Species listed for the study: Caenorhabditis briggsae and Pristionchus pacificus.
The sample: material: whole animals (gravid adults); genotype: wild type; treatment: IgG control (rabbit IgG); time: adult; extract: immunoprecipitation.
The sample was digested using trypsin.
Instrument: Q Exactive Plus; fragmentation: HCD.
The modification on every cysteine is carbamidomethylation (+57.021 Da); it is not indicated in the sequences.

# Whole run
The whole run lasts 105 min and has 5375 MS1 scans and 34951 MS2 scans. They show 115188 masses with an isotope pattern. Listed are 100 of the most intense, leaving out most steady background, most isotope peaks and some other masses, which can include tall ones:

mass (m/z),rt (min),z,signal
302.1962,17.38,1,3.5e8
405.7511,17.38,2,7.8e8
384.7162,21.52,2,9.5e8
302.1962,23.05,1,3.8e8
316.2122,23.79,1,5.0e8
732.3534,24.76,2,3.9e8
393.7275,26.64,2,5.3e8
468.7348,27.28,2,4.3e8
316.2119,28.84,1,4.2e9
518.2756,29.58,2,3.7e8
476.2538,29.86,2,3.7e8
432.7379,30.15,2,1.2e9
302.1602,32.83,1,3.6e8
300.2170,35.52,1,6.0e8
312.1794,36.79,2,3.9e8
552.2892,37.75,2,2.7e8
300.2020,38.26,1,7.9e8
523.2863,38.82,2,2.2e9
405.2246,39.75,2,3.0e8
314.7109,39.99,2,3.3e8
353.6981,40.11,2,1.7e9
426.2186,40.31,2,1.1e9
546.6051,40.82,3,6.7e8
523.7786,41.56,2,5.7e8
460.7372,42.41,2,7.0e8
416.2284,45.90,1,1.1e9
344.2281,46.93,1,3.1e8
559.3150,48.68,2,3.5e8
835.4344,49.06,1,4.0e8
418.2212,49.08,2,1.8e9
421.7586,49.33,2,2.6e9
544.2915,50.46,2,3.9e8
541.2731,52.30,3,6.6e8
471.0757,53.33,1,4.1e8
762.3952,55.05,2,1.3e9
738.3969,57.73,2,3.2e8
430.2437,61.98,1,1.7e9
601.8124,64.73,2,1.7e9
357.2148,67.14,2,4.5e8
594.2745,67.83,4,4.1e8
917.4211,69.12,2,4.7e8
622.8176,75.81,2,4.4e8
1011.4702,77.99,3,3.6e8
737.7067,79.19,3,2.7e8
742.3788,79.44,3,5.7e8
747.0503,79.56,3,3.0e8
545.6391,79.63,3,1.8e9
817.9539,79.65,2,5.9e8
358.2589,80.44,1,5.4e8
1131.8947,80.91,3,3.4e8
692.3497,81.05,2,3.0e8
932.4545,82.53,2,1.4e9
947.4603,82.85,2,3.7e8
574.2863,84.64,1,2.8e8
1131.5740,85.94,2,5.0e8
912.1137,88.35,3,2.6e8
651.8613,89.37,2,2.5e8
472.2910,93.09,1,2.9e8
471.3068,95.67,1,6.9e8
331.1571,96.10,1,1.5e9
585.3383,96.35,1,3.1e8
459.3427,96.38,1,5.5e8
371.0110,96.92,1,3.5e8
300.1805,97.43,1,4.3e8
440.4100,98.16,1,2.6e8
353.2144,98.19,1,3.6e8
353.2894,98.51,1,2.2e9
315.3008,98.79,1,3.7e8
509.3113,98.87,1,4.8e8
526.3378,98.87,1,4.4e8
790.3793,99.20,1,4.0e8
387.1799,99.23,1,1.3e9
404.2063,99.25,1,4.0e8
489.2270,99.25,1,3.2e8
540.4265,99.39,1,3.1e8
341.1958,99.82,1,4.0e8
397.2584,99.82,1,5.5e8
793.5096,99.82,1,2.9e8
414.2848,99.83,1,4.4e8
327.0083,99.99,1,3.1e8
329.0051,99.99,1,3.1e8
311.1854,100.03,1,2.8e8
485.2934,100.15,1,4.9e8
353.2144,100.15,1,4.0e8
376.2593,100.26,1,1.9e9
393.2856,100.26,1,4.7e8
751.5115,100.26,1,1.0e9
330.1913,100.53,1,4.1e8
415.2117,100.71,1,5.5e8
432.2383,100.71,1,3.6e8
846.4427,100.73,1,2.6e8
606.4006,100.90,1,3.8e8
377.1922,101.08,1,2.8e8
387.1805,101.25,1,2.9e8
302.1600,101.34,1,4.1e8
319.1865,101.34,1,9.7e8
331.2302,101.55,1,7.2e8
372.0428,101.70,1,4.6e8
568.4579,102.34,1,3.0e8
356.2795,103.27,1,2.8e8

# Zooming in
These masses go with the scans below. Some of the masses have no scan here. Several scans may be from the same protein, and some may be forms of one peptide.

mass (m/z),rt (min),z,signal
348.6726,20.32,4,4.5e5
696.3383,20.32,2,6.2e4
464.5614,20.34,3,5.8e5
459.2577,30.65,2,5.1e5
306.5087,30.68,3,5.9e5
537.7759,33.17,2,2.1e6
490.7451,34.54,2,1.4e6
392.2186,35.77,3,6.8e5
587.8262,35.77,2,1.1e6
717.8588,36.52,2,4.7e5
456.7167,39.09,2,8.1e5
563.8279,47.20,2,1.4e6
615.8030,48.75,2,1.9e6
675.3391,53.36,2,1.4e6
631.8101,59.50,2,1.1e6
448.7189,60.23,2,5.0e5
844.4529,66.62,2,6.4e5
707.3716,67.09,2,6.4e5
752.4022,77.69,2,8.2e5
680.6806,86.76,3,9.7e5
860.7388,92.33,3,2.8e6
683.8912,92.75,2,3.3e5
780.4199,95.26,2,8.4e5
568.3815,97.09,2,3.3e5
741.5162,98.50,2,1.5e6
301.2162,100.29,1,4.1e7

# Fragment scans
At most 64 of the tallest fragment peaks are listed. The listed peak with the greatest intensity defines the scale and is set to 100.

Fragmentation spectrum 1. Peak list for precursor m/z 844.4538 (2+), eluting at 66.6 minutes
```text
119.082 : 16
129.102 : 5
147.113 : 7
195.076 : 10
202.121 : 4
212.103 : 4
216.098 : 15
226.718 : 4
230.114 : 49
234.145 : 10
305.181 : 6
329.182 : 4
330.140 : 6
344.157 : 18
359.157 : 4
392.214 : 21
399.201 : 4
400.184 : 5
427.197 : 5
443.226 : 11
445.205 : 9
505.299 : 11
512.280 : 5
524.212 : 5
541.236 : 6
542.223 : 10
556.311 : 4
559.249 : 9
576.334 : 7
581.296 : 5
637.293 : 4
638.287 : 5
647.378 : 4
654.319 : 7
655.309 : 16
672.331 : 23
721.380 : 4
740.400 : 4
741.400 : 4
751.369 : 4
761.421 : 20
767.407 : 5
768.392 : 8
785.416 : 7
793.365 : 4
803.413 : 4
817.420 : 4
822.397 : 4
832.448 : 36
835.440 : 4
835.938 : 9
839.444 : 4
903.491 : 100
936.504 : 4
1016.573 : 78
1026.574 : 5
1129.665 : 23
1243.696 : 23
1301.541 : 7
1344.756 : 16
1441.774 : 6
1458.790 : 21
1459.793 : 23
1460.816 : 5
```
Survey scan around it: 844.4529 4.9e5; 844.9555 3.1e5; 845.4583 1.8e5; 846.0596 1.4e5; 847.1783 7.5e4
Peak labels: [(147.113, "y1 +K"), (234.145, "y2 +S"), (305.181, "y3 +A"), (392.214, "y4 +S"), (505.299, "y5 +L"), (576.334, "y6 +A"), (647.378, "y7 +A"), (761.421, "y8 +N"), (832.448, "y9 +A"), (903.491, "y10 +A"), (1016.573, "y11 +I"), (1129.665, "y12 +L"), (1243.696, "y13 +N"), (1344.756, "y14 +T"), (1458.790, "y15 +N"), (230.114, "b2 +TQ"), (344.157, "b3 +N"), (445.205, "b4 +T"), (559.249, "b5 +N"), (672.331, "b6 +L"), (785.416, "b7 +I"), (129.102, "y1-18"), (1441.774, "y15-17"), (721.380, "y15-17(2+)"), (212.103, "b2-18"), (427.197, "b4-18"), (541.236, "b5-18"), (542.223, "b5-17"), (654.319, "b6-18"), (655.309, "b6-17"), (767.407, "b7-18"), (768.392, "b7-17"), (202.121, "a2"), (835.440, "precursor-18(2+)"), (835.938, "precursor-17(2+)"), (216.098, "int(NT)"), (329.182, "int(TNL)"), (330.140, "int(NTN)"), (443.226, "int(NTNL)"), (1459.793, "y15+i")]
Top candidate: TQNTNLIAANAALSASK
Chance of being right: 99%
Other possibilities: none
From: Myo-1 (WBGene00117765, A0A2A6B5H4, Pristionchus pacificus)

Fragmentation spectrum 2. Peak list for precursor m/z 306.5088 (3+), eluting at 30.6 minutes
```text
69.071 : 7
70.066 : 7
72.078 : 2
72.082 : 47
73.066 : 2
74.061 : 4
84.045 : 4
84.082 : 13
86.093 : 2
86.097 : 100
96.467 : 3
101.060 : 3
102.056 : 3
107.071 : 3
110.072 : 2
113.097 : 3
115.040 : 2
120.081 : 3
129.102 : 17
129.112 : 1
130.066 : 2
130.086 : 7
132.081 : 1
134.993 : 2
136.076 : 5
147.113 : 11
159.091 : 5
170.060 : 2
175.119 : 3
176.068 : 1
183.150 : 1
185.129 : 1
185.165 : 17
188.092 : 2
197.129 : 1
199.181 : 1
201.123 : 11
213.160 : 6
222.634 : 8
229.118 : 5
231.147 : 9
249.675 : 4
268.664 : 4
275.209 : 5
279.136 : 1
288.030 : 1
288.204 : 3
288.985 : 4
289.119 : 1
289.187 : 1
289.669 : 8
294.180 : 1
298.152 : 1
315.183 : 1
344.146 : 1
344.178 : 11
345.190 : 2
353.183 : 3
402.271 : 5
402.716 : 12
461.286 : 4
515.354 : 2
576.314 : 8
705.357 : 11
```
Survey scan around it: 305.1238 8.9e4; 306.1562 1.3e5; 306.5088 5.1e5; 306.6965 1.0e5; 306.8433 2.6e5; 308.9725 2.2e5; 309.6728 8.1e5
Peak labels: [(147.113, "y1 +K"), (74.061, "y1(2+)"), (275.209, "y2 +K"), (461.286, "y3 +W"), (231.147, "y3(2+)"), (576.314, "y4 +D"), (705.357, "y5 +E"), (353.183, "y5(2+)"), (402.716, "y6(2+) +V"), (213.160, "b2 +IV"), (129.102, "y1-18"), (130.086, "y1-17"), (222.634, "y3-17(2+)"), (344.178, "y5-18(2+)"), (185.165, "a2"), (201.123, "int(VE-28)"), (229.118, "int(VE)"), (315.183, "int(WK)"), (344.146, "int(VED)"), (72.082, "imm(V)"), (84.045, "imm(E-18)"), (84.082, "imm(K-17)"), (86.097, "imm(L/I)"), (102.056, "imm(E)"), (159.091, "imm(W)")]
Top candidate: IVEDWKK
Chance of being right: 95%
Other possibilities: none
From: Myo-1 (WBGene00117765, A0A2A6B5H4, Pristionchus pacificus)

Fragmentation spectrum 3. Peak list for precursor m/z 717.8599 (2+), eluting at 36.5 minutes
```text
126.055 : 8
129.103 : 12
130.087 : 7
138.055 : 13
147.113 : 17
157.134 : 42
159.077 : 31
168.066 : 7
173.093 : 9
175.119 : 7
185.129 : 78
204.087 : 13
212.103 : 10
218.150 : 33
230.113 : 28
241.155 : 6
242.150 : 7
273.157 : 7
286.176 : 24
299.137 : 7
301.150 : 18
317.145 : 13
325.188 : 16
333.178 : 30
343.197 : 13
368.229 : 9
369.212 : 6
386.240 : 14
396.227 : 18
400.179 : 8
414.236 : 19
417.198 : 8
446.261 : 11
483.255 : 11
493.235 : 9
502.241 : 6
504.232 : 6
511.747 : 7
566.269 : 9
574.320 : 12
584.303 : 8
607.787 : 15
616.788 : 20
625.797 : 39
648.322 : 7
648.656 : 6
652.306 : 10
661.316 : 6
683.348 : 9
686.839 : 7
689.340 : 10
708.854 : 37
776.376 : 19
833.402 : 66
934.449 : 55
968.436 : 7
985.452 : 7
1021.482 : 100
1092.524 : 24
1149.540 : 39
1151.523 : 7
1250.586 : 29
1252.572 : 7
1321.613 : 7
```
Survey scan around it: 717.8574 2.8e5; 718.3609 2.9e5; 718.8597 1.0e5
Peak labels: [(147.113, "y1 +K"), (218.150, "y2 +A"), (333.178, "y3 +D"), (446.261, "y4 +I"), (574.320, "y5 +Q"), (689.340, "y6 +D"), (776.376, "y7 +S"), (833.402, "y8 +G"), (934.449, "y9 +T"), (1021.482, "y10 +S"), (1092.524, "y11 +A"), (1149.540, "y12 +G"), (1250.586, "y13 +T"), (625.797, "y13(2+)"), (1321.613, "y14 +A"), (661.316, "y14(2+)"), (185.129, "b2 +LA"), (286.176, "b3 +T"), (343.197, "b4 +G"), (414.236, "b5 +A"), (129.103, "y1-18"), (130.087, "y1-17"), (502.241, "y10-18(2+)"), (566.269, "y12-18(2+)"), (616.788, "y13-18(2+)"), (652.306, "y14-18(2+)"), (325.188, "b4-18"), (396.227, "b5-18"), (483.255, "b6-18"), (584.303, "b7-18"), (157.134, "a2"), (386.240, "a5"), (708.854, "precursor-18(2+)"), (159.077, "int(TG)"), (173.093, "int(AT)"), (212.103, "int(ATG-18)"), (230.113, "int(ATG)"), (242.150, "int(QI)"), (301.150, "int(ATGA)"), (317.145, "int(TGAS)")]
Top candidate: LATGASTGSDQIDAK
Chance of being right: 99%
Other possibilities: none
From: SAM domain-containing protein (WBGene00100848, A0A8R1UAS9, Pristionchus pacificus)

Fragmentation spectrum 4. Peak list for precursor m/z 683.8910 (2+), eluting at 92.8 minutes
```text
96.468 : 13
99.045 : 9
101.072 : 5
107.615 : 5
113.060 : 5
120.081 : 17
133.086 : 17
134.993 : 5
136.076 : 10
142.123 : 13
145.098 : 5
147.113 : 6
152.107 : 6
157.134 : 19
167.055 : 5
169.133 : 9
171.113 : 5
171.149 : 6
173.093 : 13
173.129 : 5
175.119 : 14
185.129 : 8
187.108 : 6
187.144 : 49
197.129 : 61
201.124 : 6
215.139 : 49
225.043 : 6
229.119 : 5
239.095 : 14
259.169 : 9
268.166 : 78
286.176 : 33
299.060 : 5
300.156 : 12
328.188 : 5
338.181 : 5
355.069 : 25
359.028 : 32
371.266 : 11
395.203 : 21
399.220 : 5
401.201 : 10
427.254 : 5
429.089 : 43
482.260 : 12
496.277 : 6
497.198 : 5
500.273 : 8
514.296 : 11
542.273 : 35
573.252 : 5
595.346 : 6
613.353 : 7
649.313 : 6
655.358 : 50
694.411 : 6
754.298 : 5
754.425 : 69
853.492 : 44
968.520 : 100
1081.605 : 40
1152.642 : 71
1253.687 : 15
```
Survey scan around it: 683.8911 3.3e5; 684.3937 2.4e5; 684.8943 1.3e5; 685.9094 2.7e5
Peak labels: [(175.119, "y1 +R"), (338.181, "y2 +Y"), (395.203, "y3 +G"), (542.273, "y4 +F"), (655.358, "y5 +L"), (754.425, "y6 +V"), (853.492, "y7 +V"), (427.254, "y7(2+)"), (968.520, "y8 +D"), (1081.605, "y9 +L"), (1152.642, "y10 +A"), (1253.687, "y11 +T"), (215.139, "b2 +LT"), (286.176, "b3 +A"), (613.353, "b6 +LDV"), (197.129, "b2-18"), (268.166, "b3-18"), (496.277, "b5-18"), (595.346, "b6-18"), (694.411, "b7-18"), (187.144, "a2"), (145.098, "int(TA-28)"), (157.134, "int(AL-28)"), (173.093, "int(TA)"), (185.129, "int(AL)"), (201.124, "int(LD-28)"), (229.119, "int(LD)"), (300.156, "int(ALD)"), (328.188, "int(LDV)"), (401.201, "int(TALD)"), (120.081, "imm(F)"), (136.076, "imm(Y)")]
Top candidate: LTALDVVLFGYR
Chance of being right: 99%
Other possibilities: none
From: SAM domain-containing protein (WBGene00100848, A0A8R1UAS9, Pristionchus pacificus)

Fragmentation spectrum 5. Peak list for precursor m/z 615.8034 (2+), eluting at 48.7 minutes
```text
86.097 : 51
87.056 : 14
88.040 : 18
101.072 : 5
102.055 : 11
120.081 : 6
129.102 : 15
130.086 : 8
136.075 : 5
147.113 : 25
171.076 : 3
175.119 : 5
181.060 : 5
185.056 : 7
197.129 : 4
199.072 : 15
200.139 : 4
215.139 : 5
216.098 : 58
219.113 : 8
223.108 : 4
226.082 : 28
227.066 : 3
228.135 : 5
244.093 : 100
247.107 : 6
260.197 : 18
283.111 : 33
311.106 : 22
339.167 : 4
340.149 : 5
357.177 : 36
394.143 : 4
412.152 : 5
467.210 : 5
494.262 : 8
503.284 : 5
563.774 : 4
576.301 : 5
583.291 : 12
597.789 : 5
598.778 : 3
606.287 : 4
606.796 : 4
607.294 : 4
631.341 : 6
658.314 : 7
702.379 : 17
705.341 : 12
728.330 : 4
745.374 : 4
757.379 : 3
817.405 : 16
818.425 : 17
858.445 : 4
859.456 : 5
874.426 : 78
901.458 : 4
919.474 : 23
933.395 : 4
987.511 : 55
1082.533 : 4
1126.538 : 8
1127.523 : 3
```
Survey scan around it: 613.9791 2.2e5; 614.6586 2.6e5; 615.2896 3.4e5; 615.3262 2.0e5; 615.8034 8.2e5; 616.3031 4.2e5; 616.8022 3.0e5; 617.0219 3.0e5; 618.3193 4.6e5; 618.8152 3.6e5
Peak labels: [(147.113, "y1 +K"), (260.197, "y2 +L"), (503.284, "y4 +NE"), (631.341, "y5 +Q"), (702.379, "y6 +A"), (817.405, "y7 +D"), (874.426, "y8 +G"), (987.511, "y9 +L"), (494.262, "y9(2+)"), (244.093, "b2 +NE"), (357.177, "b3 +L"), (129.102, "y1-18"), (130.086, "y1-17"), (226.082, "b2-18"), (227.066, "b2-17"), (339.167, "b3-18"), (340.149, "b3-17"), (87.056, "a1"), (216.098, "a2"), (606.796, "precursor-18(2+)"), (607.294, "precursor-17(2+)"), (86.097, "imm(L/I)"), (88.040, "imm(D)"), (101.072, "imm(Q)"), (102.055, "imm(E)")]
Top candidate: NELGDAQNELK
Chance of being right: 99%
Other possibilities: none
From: Myo-1 (WBGene00117765, A0A2A6B5H4, Pristionchus pacificus)
Probable co-eluting peptide: M(+15.99)YTIENSDIK (2+, m/z 615.29): b2 311.106, b3 412.152, y5 576.301, y6 705.341, y7 818.425, y8 919.474, y9 1082.533

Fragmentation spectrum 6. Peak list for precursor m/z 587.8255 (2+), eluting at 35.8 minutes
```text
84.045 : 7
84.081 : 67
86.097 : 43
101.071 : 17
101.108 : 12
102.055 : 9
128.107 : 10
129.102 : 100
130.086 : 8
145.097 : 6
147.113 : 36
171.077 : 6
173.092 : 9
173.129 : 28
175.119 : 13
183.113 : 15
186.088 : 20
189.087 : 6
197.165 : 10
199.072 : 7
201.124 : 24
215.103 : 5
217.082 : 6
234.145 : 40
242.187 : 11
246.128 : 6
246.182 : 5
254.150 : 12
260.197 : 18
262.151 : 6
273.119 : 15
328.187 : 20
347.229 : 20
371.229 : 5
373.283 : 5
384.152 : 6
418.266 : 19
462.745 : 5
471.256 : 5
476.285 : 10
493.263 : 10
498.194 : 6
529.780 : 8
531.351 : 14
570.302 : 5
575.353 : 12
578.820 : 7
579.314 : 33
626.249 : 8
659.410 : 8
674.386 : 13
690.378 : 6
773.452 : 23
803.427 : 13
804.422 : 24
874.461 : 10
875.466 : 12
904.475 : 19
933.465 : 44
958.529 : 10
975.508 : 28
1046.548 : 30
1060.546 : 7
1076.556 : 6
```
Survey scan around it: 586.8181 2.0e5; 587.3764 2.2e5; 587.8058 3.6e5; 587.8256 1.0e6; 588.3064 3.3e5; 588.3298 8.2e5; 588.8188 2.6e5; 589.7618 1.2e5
Peak labels: [(175.119, "y1 +R"), (262.151, "y2 +S"), (476.285, "y4 +TI"), (575.353, "y5 +V"), (690.378, "y6 +D"), (804.422, "y7 +N"), (933.465, "y8 +E"), (1046.548, "y9 +L"), (242.187, "b2 +KL"), (371.229, "b3 +E"), (101.108, "a1"), (578.820, "precursor-18(2+)"), (579.314, "precursor-17(2+)"), (84.045, "imm(E-18)"), (84.081, "imm(K-17)"), (86.097, "imm(L/I)"), (102.055, "imm(E)")]
Top candidate: KLENDVTISR
Chance of being right: 99%
Other possibilities: none
From: Myo-1 (WBGene00117765, A0A2A6B5H4, Pristionchus pacificus)

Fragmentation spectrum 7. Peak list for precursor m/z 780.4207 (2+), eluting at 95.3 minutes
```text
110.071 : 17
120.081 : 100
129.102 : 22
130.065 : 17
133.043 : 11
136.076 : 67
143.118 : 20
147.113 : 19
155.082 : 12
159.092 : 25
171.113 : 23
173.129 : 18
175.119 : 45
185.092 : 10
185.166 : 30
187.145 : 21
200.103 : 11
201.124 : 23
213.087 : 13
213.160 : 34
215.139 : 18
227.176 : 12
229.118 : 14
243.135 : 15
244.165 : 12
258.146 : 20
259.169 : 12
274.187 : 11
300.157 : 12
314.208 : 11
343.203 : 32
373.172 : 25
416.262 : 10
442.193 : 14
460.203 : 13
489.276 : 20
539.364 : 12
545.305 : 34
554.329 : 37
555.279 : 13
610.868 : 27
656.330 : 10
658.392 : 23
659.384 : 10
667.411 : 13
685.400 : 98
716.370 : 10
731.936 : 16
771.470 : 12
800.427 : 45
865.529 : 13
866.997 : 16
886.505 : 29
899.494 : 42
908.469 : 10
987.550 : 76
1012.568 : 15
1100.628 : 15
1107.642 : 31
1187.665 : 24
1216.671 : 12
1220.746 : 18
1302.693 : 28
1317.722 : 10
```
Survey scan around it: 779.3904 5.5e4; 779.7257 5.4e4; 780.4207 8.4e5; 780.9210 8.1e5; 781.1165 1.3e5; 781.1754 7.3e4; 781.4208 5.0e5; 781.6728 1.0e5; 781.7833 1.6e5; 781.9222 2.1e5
Peak labels: [(175.119, "y1 +R"), (416.262, "y3 +QL"), (545.305, "y4 +E"), (658.392, "y5 +I"), (771.470, "y6 +L"), (886.505, "y7 +D"), (987.550, "y8 +T"), (1100.628, "y9 +L"), (1187.665, "y10 +S"), (1302.693, "y11 +D"), (258.146, "b3 +SGI"), (373.172, "b4 +D"), (460.203, "b5 +S"), (442.193, "b5-18"), (555.279, "b6-18"), (656.330, "b7-18")]
Top candidate: SGIDSLTDLIEQLR
Chance of being right: 99%
Other possibilities: none
From: Myo-1 (WBGene00117765, A0A2A6B5H4, Pristionchus pacificus)

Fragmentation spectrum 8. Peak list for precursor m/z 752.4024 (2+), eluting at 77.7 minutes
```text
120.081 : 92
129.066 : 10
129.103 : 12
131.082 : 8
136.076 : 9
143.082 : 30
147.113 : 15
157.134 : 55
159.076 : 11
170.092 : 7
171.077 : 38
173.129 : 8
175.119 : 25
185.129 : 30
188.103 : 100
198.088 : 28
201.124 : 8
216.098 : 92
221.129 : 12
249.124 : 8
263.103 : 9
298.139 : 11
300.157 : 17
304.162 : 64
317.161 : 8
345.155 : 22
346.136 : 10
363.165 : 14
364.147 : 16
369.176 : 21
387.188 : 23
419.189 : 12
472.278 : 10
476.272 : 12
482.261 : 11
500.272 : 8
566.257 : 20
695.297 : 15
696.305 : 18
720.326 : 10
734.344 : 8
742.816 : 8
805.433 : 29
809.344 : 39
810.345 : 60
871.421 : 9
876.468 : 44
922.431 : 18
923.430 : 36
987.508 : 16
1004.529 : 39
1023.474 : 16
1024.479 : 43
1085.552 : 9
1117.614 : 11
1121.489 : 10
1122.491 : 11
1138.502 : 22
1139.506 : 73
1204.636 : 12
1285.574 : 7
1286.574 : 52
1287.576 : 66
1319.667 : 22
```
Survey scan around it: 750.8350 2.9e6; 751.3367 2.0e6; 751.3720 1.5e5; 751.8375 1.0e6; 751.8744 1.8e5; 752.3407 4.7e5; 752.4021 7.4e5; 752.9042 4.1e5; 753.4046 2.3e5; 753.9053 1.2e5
Peak labels: [(147.113, "y1 +K"), (476.272, "y4 +TEV"), (805.433, "y7 +SLE"), (876.468, "y8 +A"), (1004.529, "y9 +Q"), (1117.614, "y10 +L"), (1204.636, "y11 +S"), (1319.667, "y12 +D"), (185.129, "b2 +AI"), (300.157, "b3 +D"), (387.188, "b4 +S"), (500.272, "b5 +L"), (129.103, "y1-18"), (987.508, "y9-17"), (369.176, "b4-18"), (482.261, "b5-18"), (157.134, "a2"), (472.278, "a5")]
Top candidate: AIDSLQASLETEVK
Chance of being right: 99%
Other possibilities: none
From: Myo-1 (WBGene00117765, A0A2A6B5H4, Pristionchus pacificus)
Probable co-eluting peptide: NTFDTLNEFDER (2+, m/z 750.83): y1 175.119, b2 216.098, y2 304.162, b3 363.165, y3 419.189, y4 566.257, y5 695.297, y6 809.344, y7 922.431, y8 1023.474, y9 1138.502, y10 1285.574

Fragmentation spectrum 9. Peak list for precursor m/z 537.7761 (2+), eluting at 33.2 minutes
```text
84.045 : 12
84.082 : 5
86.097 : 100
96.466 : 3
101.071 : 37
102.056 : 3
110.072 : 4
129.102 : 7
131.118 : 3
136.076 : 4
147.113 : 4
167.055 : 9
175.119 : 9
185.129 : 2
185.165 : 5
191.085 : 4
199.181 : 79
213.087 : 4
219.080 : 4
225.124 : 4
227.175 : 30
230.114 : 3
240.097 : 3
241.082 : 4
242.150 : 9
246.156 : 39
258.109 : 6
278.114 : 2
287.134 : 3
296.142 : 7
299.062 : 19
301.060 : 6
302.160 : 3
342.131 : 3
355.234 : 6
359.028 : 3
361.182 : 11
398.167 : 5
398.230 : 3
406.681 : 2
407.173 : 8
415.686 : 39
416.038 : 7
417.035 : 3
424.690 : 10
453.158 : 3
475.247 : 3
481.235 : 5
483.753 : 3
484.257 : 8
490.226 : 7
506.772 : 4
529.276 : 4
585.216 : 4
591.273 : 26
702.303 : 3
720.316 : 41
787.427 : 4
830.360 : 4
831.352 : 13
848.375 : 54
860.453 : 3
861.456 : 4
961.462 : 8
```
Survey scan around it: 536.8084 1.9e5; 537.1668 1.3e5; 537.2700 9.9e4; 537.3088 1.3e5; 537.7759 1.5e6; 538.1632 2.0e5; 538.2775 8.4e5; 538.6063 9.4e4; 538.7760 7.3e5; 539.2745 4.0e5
Peak labels: [(175.119, "y1 +R"), (246.156, "y2 +A"), (361.182, "y3 +D"), (490.226, "y4 +E"), (591.273, "y5 +T"), (296.142, "y5(2+)"), (720.316, "y6 +E"), (848.375, "y7 +Q"), (424.690, "y7(2+)"), (961.462, "y8 +L"), (481.235, "y8(2+)"), (227.175, "b2 +LL"), (355.234, "b3 +Q"), (287.134, "y5-18(2+)"), (702.303, "y6-18"), (830.360, "y7-18"), (831.352, "y7-17"), (415.686, "y7-18(2+)"), (199.181, "a2"), (230.114, "int(QE-28)"), (240.097, "int(QE-18)"), (242.150, "int(LQ)"), (258.109, "int(QE)"), (84.045, "imm(E-18)"), (86.097, "imm(L/I)"), (101.071, "imm(Q)"), (102.056, "imm(E)")]
Top candidate: LLQETEDAR
Chance of being right: 99%
Other possibilities: none
From: Myo-1 (WBGene00117765, A0A2A6B5H4, Pristionchus pacificus)

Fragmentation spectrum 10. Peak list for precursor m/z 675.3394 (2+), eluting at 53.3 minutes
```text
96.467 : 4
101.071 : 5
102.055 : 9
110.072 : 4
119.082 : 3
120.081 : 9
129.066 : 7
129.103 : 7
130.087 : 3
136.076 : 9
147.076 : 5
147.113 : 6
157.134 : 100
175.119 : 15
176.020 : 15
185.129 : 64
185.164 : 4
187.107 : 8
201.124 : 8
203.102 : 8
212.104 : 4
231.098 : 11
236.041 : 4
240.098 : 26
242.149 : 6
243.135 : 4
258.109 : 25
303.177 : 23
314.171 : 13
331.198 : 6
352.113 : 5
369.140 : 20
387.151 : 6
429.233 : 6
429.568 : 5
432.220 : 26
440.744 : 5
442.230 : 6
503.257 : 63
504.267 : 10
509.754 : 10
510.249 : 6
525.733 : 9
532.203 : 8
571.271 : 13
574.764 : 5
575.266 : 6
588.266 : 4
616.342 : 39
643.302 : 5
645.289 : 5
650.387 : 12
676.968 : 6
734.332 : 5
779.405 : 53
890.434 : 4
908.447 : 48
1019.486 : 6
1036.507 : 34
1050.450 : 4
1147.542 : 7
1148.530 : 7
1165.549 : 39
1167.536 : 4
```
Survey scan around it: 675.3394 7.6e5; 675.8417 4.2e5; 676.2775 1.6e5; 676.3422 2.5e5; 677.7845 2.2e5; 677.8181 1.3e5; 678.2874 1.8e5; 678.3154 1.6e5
Peak labels: [(175.119, "y1 +R"), (303.177, "y2 +Q"), (432.220, "y3 +E"), (503.257, "y4 +A"), (616.342, "y5 +L"), (779.405, "y6 +Y"), (908.447, "y7 +E"), (1036.507, "y8 +Q"), (1165.549, "y9 +E"), (185.129, "b2 +AI"), (314.171, "b3 +E"), (442.230, "b4 +Q"), (571.271, "b5 +E"), (734.332, "b6 +Y"), (890.434, "y7-18"), (1019.486, "y8-17"), (509.754, "y8-18(2+)"), (510.249, "y8-17(2+)"), (1147.542, "y9-18"), (1148.530, "y9-17"), (574.764, "y9-17(2+)"), (157.134, "a2"), (240.098, "int(EQ-18)"), (243.135, "int(IE)"), (258.109, "int(EQ)"), (369.140, "int(EQE-18)"), (387.151, "int(EQE)"), (101.071, "imm(Q)"), (102.055, "imm(E)"), (136.076, "imm(Y)"), (575.266, "y9-17(2+)+i")]
Top candidate: AIEQEYLAEQR
Chance of being right: 99%
Other possibilities: none
From: Myo-1 (WBGene00117765, A0A2A6B5H4, Pristionchus pacificus)

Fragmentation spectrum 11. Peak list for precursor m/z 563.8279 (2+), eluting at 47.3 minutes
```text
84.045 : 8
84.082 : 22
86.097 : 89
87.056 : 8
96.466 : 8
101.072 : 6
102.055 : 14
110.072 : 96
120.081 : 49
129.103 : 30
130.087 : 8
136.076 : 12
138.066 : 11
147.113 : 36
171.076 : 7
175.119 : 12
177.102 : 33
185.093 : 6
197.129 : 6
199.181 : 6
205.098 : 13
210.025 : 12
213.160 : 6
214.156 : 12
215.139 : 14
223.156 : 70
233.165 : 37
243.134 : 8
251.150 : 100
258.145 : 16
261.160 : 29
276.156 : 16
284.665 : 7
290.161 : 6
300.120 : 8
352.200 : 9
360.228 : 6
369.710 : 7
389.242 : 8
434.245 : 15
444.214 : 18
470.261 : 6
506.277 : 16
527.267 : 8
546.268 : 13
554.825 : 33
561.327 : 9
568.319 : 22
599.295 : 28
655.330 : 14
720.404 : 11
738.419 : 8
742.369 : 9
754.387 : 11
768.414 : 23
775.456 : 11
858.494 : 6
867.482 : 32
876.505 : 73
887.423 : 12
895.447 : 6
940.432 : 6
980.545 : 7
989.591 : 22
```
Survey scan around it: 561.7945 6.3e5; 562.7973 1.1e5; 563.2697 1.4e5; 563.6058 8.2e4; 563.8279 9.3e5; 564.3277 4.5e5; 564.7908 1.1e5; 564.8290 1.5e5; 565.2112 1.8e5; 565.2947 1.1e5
Peak labels: [(147.113, "y1 +K"), (276.156, "y2 +E"), (389.242, "y3 +L"), (561.327, "y5 +AT"), (775.456, "y7 +TI"), (876.505, "y8 +T"), (989.591, "y9 +L"), (251.150, "b2 +HL"), (352.200, "b3 +T"), (738.419, "b7"), (369.710, "b7(2+)"), (980.545, "b9 +LE"), (129.103, "y1-18"), (130.087, "y1-17"), (258.145, "y2-18"), (858.494, "y8-18"), (720.404, "b7-18"), (223.156, "a2"), (554.825, "precursor-18(2+)"), (197.129, "int(LT-18)"), (215.139, "int(LT)"), (243.134, "int(LE)"), (84.045, "imm(E-18)"), (84.082, "imm(K-17)"), (86.097, "imm(L/I)"), (102.055, "imm(E)"), (110.072, "imm(H)")]
Top candidate: HLTTIATLEK
Chance of being right: 99%
Other possibilities: none
From: Myo-1 (WBGene00117765, A0A2A6B5H4, Pristionchus pacificus)

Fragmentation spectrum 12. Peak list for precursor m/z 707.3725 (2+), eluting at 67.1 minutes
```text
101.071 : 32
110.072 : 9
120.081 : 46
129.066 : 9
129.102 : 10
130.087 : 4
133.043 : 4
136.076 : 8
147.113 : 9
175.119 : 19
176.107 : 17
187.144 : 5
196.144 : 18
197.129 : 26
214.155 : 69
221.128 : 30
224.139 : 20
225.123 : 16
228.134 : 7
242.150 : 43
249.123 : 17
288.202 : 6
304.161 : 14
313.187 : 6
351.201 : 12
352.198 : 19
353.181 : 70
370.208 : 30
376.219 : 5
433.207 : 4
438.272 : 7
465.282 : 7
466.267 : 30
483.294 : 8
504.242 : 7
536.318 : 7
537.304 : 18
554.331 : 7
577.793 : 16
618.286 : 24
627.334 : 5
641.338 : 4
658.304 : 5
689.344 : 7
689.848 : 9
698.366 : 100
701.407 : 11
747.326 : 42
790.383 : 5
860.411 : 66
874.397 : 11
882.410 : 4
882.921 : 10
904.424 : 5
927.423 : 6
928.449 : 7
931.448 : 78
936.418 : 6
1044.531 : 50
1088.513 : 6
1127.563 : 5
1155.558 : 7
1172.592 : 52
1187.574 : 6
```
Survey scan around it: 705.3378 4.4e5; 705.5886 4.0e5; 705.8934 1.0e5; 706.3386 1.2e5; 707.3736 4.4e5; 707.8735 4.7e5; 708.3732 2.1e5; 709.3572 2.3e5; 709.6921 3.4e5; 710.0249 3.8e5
Peak labels: [(175.119, "y1 +R"), (304.161, "y2 +E"), (433.207, "y3 +E"), (504.242, "y4 +A"), (618.286, "y5 +N"), (747.326, "y6 +E"), (860.411, "y7 +L"), (931.448, "y8 +A"), (1044.531, "y9 +L"), (1172.592, "y10 +Q"), (242.150, "b2 +QI"), (370.208, "b3 +Q"), (483.294, "b4 +L"), (554.331, "b5 +A"), (1155.558, "y10-17"), (577.793, "y10-18(2+)"), (224.139, "b2-18"), (225.123, "b2-17"), (352.198, "b3-18"), (353.181, "b3-17"), (465.282, "b4-18"), (466.267, "b4-17"), (536.318, "b5-18"), (537.304, "b5-17"), (101.071, "a1"), (214.155, "a2"), (698.366, "precursor-18(2+)"), (313.187, "int(QLA)")]
Top candidate: QIQLALENAEER
Chance of being right: 99%
Other possibilities: none
From: Myo-1 (WBGene00117765, A0A2A6B5H4, Pristionchus pacificus)

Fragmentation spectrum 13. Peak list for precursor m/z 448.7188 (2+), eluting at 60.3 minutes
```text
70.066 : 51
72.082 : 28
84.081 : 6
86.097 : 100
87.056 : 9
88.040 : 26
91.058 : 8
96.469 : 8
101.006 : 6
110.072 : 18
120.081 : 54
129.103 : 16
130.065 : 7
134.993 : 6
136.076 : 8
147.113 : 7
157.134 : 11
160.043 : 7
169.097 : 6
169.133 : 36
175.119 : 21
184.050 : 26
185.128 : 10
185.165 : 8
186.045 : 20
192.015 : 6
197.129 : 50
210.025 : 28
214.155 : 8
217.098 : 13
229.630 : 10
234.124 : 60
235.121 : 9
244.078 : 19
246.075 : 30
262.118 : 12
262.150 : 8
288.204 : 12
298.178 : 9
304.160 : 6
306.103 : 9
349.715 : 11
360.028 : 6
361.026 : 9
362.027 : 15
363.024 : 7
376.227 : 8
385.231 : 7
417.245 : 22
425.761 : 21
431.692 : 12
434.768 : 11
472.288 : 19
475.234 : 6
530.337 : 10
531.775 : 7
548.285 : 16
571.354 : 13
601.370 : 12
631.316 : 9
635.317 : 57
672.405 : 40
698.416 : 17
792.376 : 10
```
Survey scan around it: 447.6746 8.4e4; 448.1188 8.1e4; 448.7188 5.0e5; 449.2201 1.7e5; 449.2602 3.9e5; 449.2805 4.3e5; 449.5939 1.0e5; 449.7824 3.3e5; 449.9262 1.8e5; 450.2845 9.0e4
Peak labels: [(175.119, "y1 +R"), (288.204, "y2 +I"), (417.245, "y3 +E"), (548.285, "y4 +M"), (635.317, "y5 +S"), (262.118, "b2 +NF"), (87.056, "a1"), (234.124, "a2"), (86.097, "imm(L/I)"), (120.081, "imm(F)")]
Top candidate: NFSMEIR
Chance of being right: 98%
Other possibilities: none
From: Myo-1 (WBGene00117765, A0A2A6B5H4, Pristionchus pacificus)

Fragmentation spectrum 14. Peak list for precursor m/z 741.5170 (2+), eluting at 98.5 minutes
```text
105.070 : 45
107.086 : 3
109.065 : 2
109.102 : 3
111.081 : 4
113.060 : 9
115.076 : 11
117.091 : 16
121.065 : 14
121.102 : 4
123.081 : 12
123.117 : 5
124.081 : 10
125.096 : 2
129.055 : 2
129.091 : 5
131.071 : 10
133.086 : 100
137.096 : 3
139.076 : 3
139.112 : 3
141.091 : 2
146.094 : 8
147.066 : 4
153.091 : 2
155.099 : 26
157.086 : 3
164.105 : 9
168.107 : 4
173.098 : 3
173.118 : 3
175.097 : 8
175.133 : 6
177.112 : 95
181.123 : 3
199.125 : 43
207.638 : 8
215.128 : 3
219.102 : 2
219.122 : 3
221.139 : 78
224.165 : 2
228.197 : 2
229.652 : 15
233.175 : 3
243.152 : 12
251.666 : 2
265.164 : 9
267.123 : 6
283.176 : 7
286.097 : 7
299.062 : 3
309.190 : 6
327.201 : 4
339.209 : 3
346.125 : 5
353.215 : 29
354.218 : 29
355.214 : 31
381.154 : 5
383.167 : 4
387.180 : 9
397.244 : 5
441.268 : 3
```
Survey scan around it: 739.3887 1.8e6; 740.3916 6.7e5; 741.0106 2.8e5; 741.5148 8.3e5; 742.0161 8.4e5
Peak labels: nothing assigned
Top candidate: not identified

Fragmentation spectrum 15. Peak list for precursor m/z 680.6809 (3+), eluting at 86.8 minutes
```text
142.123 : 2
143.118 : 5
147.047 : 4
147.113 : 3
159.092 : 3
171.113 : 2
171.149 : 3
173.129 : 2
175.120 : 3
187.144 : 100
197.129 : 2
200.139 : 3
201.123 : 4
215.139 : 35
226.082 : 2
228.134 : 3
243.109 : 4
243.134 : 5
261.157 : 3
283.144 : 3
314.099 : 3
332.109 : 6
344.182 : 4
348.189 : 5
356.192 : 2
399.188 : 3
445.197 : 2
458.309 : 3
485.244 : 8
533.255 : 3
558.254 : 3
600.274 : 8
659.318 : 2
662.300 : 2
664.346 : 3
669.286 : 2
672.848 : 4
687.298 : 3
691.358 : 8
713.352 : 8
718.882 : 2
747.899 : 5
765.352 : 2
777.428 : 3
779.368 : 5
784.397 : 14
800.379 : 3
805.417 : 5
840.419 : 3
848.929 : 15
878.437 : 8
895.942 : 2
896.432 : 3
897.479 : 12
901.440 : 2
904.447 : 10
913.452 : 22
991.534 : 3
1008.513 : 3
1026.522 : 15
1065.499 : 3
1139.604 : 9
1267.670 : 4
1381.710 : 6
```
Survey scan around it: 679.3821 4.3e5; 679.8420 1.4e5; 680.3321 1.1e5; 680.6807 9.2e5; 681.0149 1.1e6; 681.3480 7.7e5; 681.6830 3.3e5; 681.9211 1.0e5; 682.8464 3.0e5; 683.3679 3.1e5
Peak labels: [(147.113, "y1 +K"), (261.157, "y2 +N"), (348.189, "y3 +S"), (485.244, "y4 +H"), (600.274, "y5 +D"), (713.352, "y6 +L"), (784.397, "y7 +A"), (897.479, "y8 +I"), (1026.522, "y9 +E"), (1139.604, "y10 +L"), (1267.670, "y11 +Q"), (1381.710, "y12 +N"), (691.358, "y12(2+)"), (747.899, "y13(2+) +I"), (805.417, "y14(2+) +D"), (848.929, "y15(2+) +S"), (913.452, "y16(2+) +E"), (215.139, "b2 +TL"), (344.182, "b3 +E"), (1008.513, "y9-18"), (840.419, "y15-17(2+)"), (904.447, "y16-18(2+)"), (197.129, "b2-18"), (187.144, "a2"), (200.139, "int(IN-28)"), (228.134, "int(IN)"), (243.109, "int(NQ)"), (243.134, "int(LE)"), (314.099, "int(ESD-18)"), (332.109, "int(ESD)"), (356.192, "int(INQ)"), (445.197, "int(LESD)")]
Top candidate: TLESDINQLEIALDHSNK
Chance of being right: 99%
Other possibilities: none
From: Myo-1 (WBGene00117765, A0A2A6B5H4, Pristionchus pacificus)

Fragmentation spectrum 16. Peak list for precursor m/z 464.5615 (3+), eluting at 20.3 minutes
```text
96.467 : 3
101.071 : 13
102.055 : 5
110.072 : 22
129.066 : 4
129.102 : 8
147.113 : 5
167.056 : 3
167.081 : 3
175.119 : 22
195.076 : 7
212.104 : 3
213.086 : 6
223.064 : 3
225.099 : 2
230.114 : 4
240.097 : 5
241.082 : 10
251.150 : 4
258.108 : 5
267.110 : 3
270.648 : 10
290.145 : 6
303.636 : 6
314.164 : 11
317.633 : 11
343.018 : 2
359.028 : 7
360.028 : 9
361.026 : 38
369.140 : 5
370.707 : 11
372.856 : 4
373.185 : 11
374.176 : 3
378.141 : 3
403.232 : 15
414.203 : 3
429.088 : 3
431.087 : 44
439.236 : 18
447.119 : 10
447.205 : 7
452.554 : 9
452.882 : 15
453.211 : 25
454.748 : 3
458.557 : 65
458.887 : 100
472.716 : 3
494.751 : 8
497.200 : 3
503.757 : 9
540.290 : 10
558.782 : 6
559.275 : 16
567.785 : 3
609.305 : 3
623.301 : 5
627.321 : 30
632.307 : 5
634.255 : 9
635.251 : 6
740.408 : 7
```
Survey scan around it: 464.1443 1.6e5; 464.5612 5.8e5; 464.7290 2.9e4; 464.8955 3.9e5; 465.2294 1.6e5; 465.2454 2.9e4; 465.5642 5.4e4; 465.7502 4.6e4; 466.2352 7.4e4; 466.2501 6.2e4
Peak labels: [(175.119, "y1 +R"), (290.145, "y2 +D"), (403.232, "y3 +I"), (540.290, "y4 +H"), (270.648, "y4(2+)"), (627.321, "y5 +S"), (314.164, "y5(2+)"), (740.408, "y6 +I"), (370.707, "y6(2+)"), (439.236, "y7(2+) +H"), (503.757, "y8(2+) +E"), (567.785, "y9(2+) +Q"), (632.307, "y10(2+) +E"), (258.108, "b2 +QE"), (609.305, "y5-18"), (494.751, "y8-18(2+)"), (558.782, "y9-18(2+)"), (559.275, "y9-17(2+)"), (623.301, "y10-18(2+)"), (240.097, "b2-18"), (241.082, "b2-17"), (369.140, "b3-17"), (497.200, "b4-18"), (634.255, "b5-18"), (317.633, "b5-18(2+)"), (374.176, "b6-18(2+)"), (101.071, "a1"), (230.114, "a2"), (458.557, "precursor-18(3+)"), (458.887, "precursor-17(3+)"), (225.099, "int(SH)"), (251.150, "int(HI)"), (267.110, "int(EH)"), (453.211, "int(SHID)"), (102.055, "imm(E)"), (110.072, "imm(H)")]
Top candidate: QEQEHISHIDR
Chance of being right: 99%
Other possibilities: none
From: Myo-1 (WBGene00117765, A0A2A6B5H4, Pristionchus pacificus)

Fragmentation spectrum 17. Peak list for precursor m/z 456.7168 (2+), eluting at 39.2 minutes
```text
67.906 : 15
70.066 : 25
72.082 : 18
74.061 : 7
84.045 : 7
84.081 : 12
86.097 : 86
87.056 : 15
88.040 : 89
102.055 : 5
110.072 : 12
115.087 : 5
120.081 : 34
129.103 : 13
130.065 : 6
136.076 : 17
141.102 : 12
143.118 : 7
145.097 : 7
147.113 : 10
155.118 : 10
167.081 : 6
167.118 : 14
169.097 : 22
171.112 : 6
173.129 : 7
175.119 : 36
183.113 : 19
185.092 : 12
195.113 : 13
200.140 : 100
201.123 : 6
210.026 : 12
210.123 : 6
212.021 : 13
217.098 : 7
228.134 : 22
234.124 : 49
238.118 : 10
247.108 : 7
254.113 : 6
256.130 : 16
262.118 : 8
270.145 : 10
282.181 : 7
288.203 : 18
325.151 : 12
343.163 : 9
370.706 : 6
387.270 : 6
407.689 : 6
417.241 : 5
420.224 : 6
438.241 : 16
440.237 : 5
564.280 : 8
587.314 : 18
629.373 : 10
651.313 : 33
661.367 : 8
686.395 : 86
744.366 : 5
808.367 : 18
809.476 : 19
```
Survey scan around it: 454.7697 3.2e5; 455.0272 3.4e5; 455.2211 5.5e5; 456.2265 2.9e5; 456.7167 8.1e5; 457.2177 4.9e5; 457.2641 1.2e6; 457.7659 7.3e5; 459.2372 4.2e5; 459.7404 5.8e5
Relative to scan 13, the neutral mass is about 16.00 Da heavier. Shared peaks include that scan's b2, y1, y2 and y3. Moved by the same mass: scan 13's y4 to 564.280, y5 to 651.313.
Peak labels: [(175.119, "y1 +R"), (288.203, "y2 +I"), (417.241, "y3 +E"), (564.280, "y4 +M(+15.99)"), (651.313, "y5 +S"), (262.118, "b2 +NF"), (587.314, "y5-64"), (87.056, "a1"), (234.124, "a2"), (84.045, "imm(E-18)"), (86.097, "imm(L/I)"), (102.055, "imm(E)"), (120.081, "imm(F)")]
Top candidate: NFSM(+15.99)EIR
Chance of being right: 99%
Other possibilities: none
From: Myo-1 (WBGene00117765, A0A2A6B5H4, Pristionchus pacificus)

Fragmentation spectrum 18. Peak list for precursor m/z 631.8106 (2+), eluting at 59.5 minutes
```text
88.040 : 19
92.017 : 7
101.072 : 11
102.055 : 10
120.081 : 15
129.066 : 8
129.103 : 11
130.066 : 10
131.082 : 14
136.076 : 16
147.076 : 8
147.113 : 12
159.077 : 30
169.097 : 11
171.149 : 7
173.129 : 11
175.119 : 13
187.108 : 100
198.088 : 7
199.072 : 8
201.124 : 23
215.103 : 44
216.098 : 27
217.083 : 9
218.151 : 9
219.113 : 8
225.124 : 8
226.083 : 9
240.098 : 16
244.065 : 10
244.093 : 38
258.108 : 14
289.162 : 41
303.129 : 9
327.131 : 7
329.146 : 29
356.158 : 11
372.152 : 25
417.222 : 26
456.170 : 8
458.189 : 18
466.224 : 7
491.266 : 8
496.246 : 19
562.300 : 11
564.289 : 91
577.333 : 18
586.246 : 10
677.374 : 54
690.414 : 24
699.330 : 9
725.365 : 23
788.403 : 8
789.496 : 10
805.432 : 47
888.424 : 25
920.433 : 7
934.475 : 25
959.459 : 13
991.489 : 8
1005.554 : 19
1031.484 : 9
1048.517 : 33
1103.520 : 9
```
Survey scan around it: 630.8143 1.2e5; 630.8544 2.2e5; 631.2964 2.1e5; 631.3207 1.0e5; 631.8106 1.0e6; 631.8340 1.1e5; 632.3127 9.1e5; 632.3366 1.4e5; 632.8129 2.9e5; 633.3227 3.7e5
Peak labels: [(175.119, "y1 +R"), (289.162, "y3 +GG"), (417.222, "y4 +Q"), (564.289, "y5 +F"), (677.374, "y6 +I"), (805.432, "y7 +Q"), (934.475, "y8 +E"), (1048.517, "y9 +N"), (215.103, "b2 +DV"), (329.146, "b3 +N"), (458.189, "b4 +E"), (586.246, "b5 +Q"), (699.330, "b6 +I"), (1031.484, "b9 +FQG"), (788.403, "y7-17"), (88.040, "a1"), (187.108, "a2"), (216.098, "int(NE-28)"), (226.083, "int(NE-18)"), (240.098, "int(EQ-18)"), (244.093, "int(NE)"), (258.108, "int(EQ)"), (372.152, "int(NEQ)"), (101.072, "imm(Q)"), (102.055, "imm(E)"), (120.081, "imm(F)")]
Top candidate: DVNEQIFQGGR
Chance of being right: 99%
Other possibilities: none
From: Myo-1 (WBGene00117765, A0A2A6B5H4, Pristionchus pacificus)

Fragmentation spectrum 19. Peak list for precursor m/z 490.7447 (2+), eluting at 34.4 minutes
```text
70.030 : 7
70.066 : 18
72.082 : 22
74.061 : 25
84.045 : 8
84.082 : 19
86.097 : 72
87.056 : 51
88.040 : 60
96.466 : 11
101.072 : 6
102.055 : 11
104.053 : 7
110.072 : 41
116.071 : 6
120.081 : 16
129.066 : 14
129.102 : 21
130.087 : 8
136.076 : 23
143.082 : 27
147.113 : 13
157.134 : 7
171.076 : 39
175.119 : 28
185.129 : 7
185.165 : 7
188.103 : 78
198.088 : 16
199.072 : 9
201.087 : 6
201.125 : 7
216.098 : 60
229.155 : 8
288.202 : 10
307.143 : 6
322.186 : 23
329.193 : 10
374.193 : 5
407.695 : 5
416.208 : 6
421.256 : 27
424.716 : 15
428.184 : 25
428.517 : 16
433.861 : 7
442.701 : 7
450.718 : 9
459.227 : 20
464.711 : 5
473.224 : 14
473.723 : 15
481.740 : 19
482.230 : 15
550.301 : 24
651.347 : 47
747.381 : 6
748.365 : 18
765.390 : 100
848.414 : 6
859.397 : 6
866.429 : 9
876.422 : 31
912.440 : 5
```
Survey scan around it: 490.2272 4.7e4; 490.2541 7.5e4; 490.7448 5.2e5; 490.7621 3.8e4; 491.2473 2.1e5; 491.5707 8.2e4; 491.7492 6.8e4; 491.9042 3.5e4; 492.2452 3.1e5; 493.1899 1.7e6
Peak labels: [(175.119, "y1 +R"), (322.186, "y2 +F"), (421.256, "y3 +V"), (550.301, "y4 +E"), (651.347, "y5 +T"), (765.390, "y6 +N"), (866.429, "y7 +T"), (216.098, "b2 +NT"), (747.381, "y6-18"), (748.365, "y6-17"), (374.193, "y6-18(2+)"), (424.716, "y7-18(2+)"), (198.088, "b2-18"), (199.072, "b2-17"), (87.056, "a1"), (188.103, "a2"), (481.740, "precursor-18(2+)"), (482.230, "precursor-17(2+)"), (72.082, "imm(V)"), (74.061, "imm(T)"), (84.045, "imm(E-18)"), (102.055, "imm(E)"), (120.081, "imm(F)")]
Top candidate: NTNTEVFR
Chance of being right: 99%
Other possibilities: none
From: Myo-1 (WBGene00117765, A0A2A6B5H4, Pristionchus pacificus)

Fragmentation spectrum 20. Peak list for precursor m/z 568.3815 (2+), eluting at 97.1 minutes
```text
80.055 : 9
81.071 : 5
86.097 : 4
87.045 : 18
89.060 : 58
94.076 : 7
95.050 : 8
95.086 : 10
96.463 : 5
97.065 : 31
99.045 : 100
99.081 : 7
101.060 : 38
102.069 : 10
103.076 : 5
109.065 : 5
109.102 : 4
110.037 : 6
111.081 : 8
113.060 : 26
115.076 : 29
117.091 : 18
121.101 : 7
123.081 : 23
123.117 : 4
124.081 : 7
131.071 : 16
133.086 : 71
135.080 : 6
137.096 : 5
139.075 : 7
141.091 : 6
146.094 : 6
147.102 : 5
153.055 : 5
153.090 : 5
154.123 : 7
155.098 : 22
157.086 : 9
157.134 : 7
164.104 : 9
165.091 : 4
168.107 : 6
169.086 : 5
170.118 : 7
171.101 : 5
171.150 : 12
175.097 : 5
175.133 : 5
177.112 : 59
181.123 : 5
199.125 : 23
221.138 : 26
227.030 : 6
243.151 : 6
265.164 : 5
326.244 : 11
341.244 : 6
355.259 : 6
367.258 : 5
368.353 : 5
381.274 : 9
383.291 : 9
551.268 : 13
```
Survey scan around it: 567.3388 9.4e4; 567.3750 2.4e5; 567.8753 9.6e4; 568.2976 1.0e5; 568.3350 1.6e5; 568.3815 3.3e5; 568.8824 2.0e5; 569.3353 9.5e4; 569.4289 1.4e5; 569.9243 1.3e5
Peak labels: nothing assigned
Top candidate: not identified

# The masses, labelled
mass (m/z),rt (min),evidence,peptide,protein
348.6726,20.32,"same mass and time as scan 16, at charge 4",QEQEHISHIDR,Myo-1 (A0A2A6B5H4)
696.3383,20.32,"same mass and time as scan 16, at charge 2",QEQEHISHIDR,Myo-1 (A0A2A6B5H4)
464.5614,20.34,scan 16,QEQEHISHIDR,Myo-1 (A0A2A6B5H4)
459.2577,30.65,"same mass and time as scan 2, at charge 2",IVEDWKK,Myo-1 (A0A2A6B5H4)
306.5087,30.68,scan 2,IVEDWKK,Myo-1 (A0A2A6B5H4)
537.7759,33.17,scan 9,LLQETEDAR,Myo-1 (A0A2A6B5H4)
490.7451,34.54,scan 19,NTNTEVFR,Myo-1 (A0A2A6B5H4)
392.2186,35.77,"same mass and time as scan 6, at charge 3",KLENDVTISR,Myo-1 (A0A2A6B5H4)
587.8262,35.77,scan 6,KLENDVTISR,Myo-1 (A0A2A6B5H4)
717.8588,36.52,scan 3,LATGASTGSDQIDAK,SAM domain-containing protein (A0A8R1UAS9)
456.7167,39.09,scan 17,NFSM(+15.99)EIR,Myo-1 (A0A2A6B5H4)
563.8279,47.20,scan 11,HLTTIATLEK,Myo-1 (A0A2A6B5H4)
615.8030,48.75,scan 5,NELGDAQNELK,Myo-1 (A0A2A6B5H4)
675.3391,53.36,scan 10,AIEQEYLAEQR,Myo-1 (A0A2A6B5H4)
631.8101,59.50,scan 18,DVNEQIFQGGR,Myo-1 (A0A2A6B5H4)
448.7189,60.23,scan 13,NFSMEIR,Myo-1 (A0A2A6B5H4)
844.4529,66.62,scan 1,TQNTNLIAANAALSASK,Myo-1 (A0A2A6B5H4)
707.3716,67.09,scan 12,QIQLALENAEER,Myo-1 (A0A2A6B5H4)
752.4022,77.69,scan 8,AIDSLQASLETEVK,Myo-1 (A0A2A6B5H4)
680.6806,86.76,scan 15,TLESDINQLEIALDHSNK,Myo-1 (A0A2A6B5H4)
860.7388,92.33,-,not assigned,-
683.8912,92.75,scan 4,LTALDVVLFGYR,SAM domain-containing protein (A0A8R1UAS9)
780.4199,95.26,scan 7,SGIDSLTDLIEQLR,Myo-1 (A0A2A6B5H4)
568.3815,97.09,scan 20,not assigned,-
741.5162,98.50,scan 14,not assigned,-
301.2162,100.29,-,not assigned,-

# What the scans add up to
- Scans 1, 2, 5, 6, 7, 8, 9, 10, 11, 12, 13, 15, 16, 17, 18 and 19: 15 peptides of Myo-1 (WBGene00117765, A0A2A6B5H4, Pristionchus pacificus). These scans cover residues 1370-1378, 1384-1393, 1401-1407, 1425-1432, 1435-1448, 1453-1470, 1542-1555, 1566-1583, 1660-1676, 1678-1698, 1720-1730, 1770-1780 and 1847-1858 of its 1889 residues.
- Scans 3 and 4: 2 peptides of SAM domain-containing protein (WBGene00100848, A0A8R1UAS9, Pristionchus pacificus). These scans cover residues 169-180 and 331-345 of its 514 residues.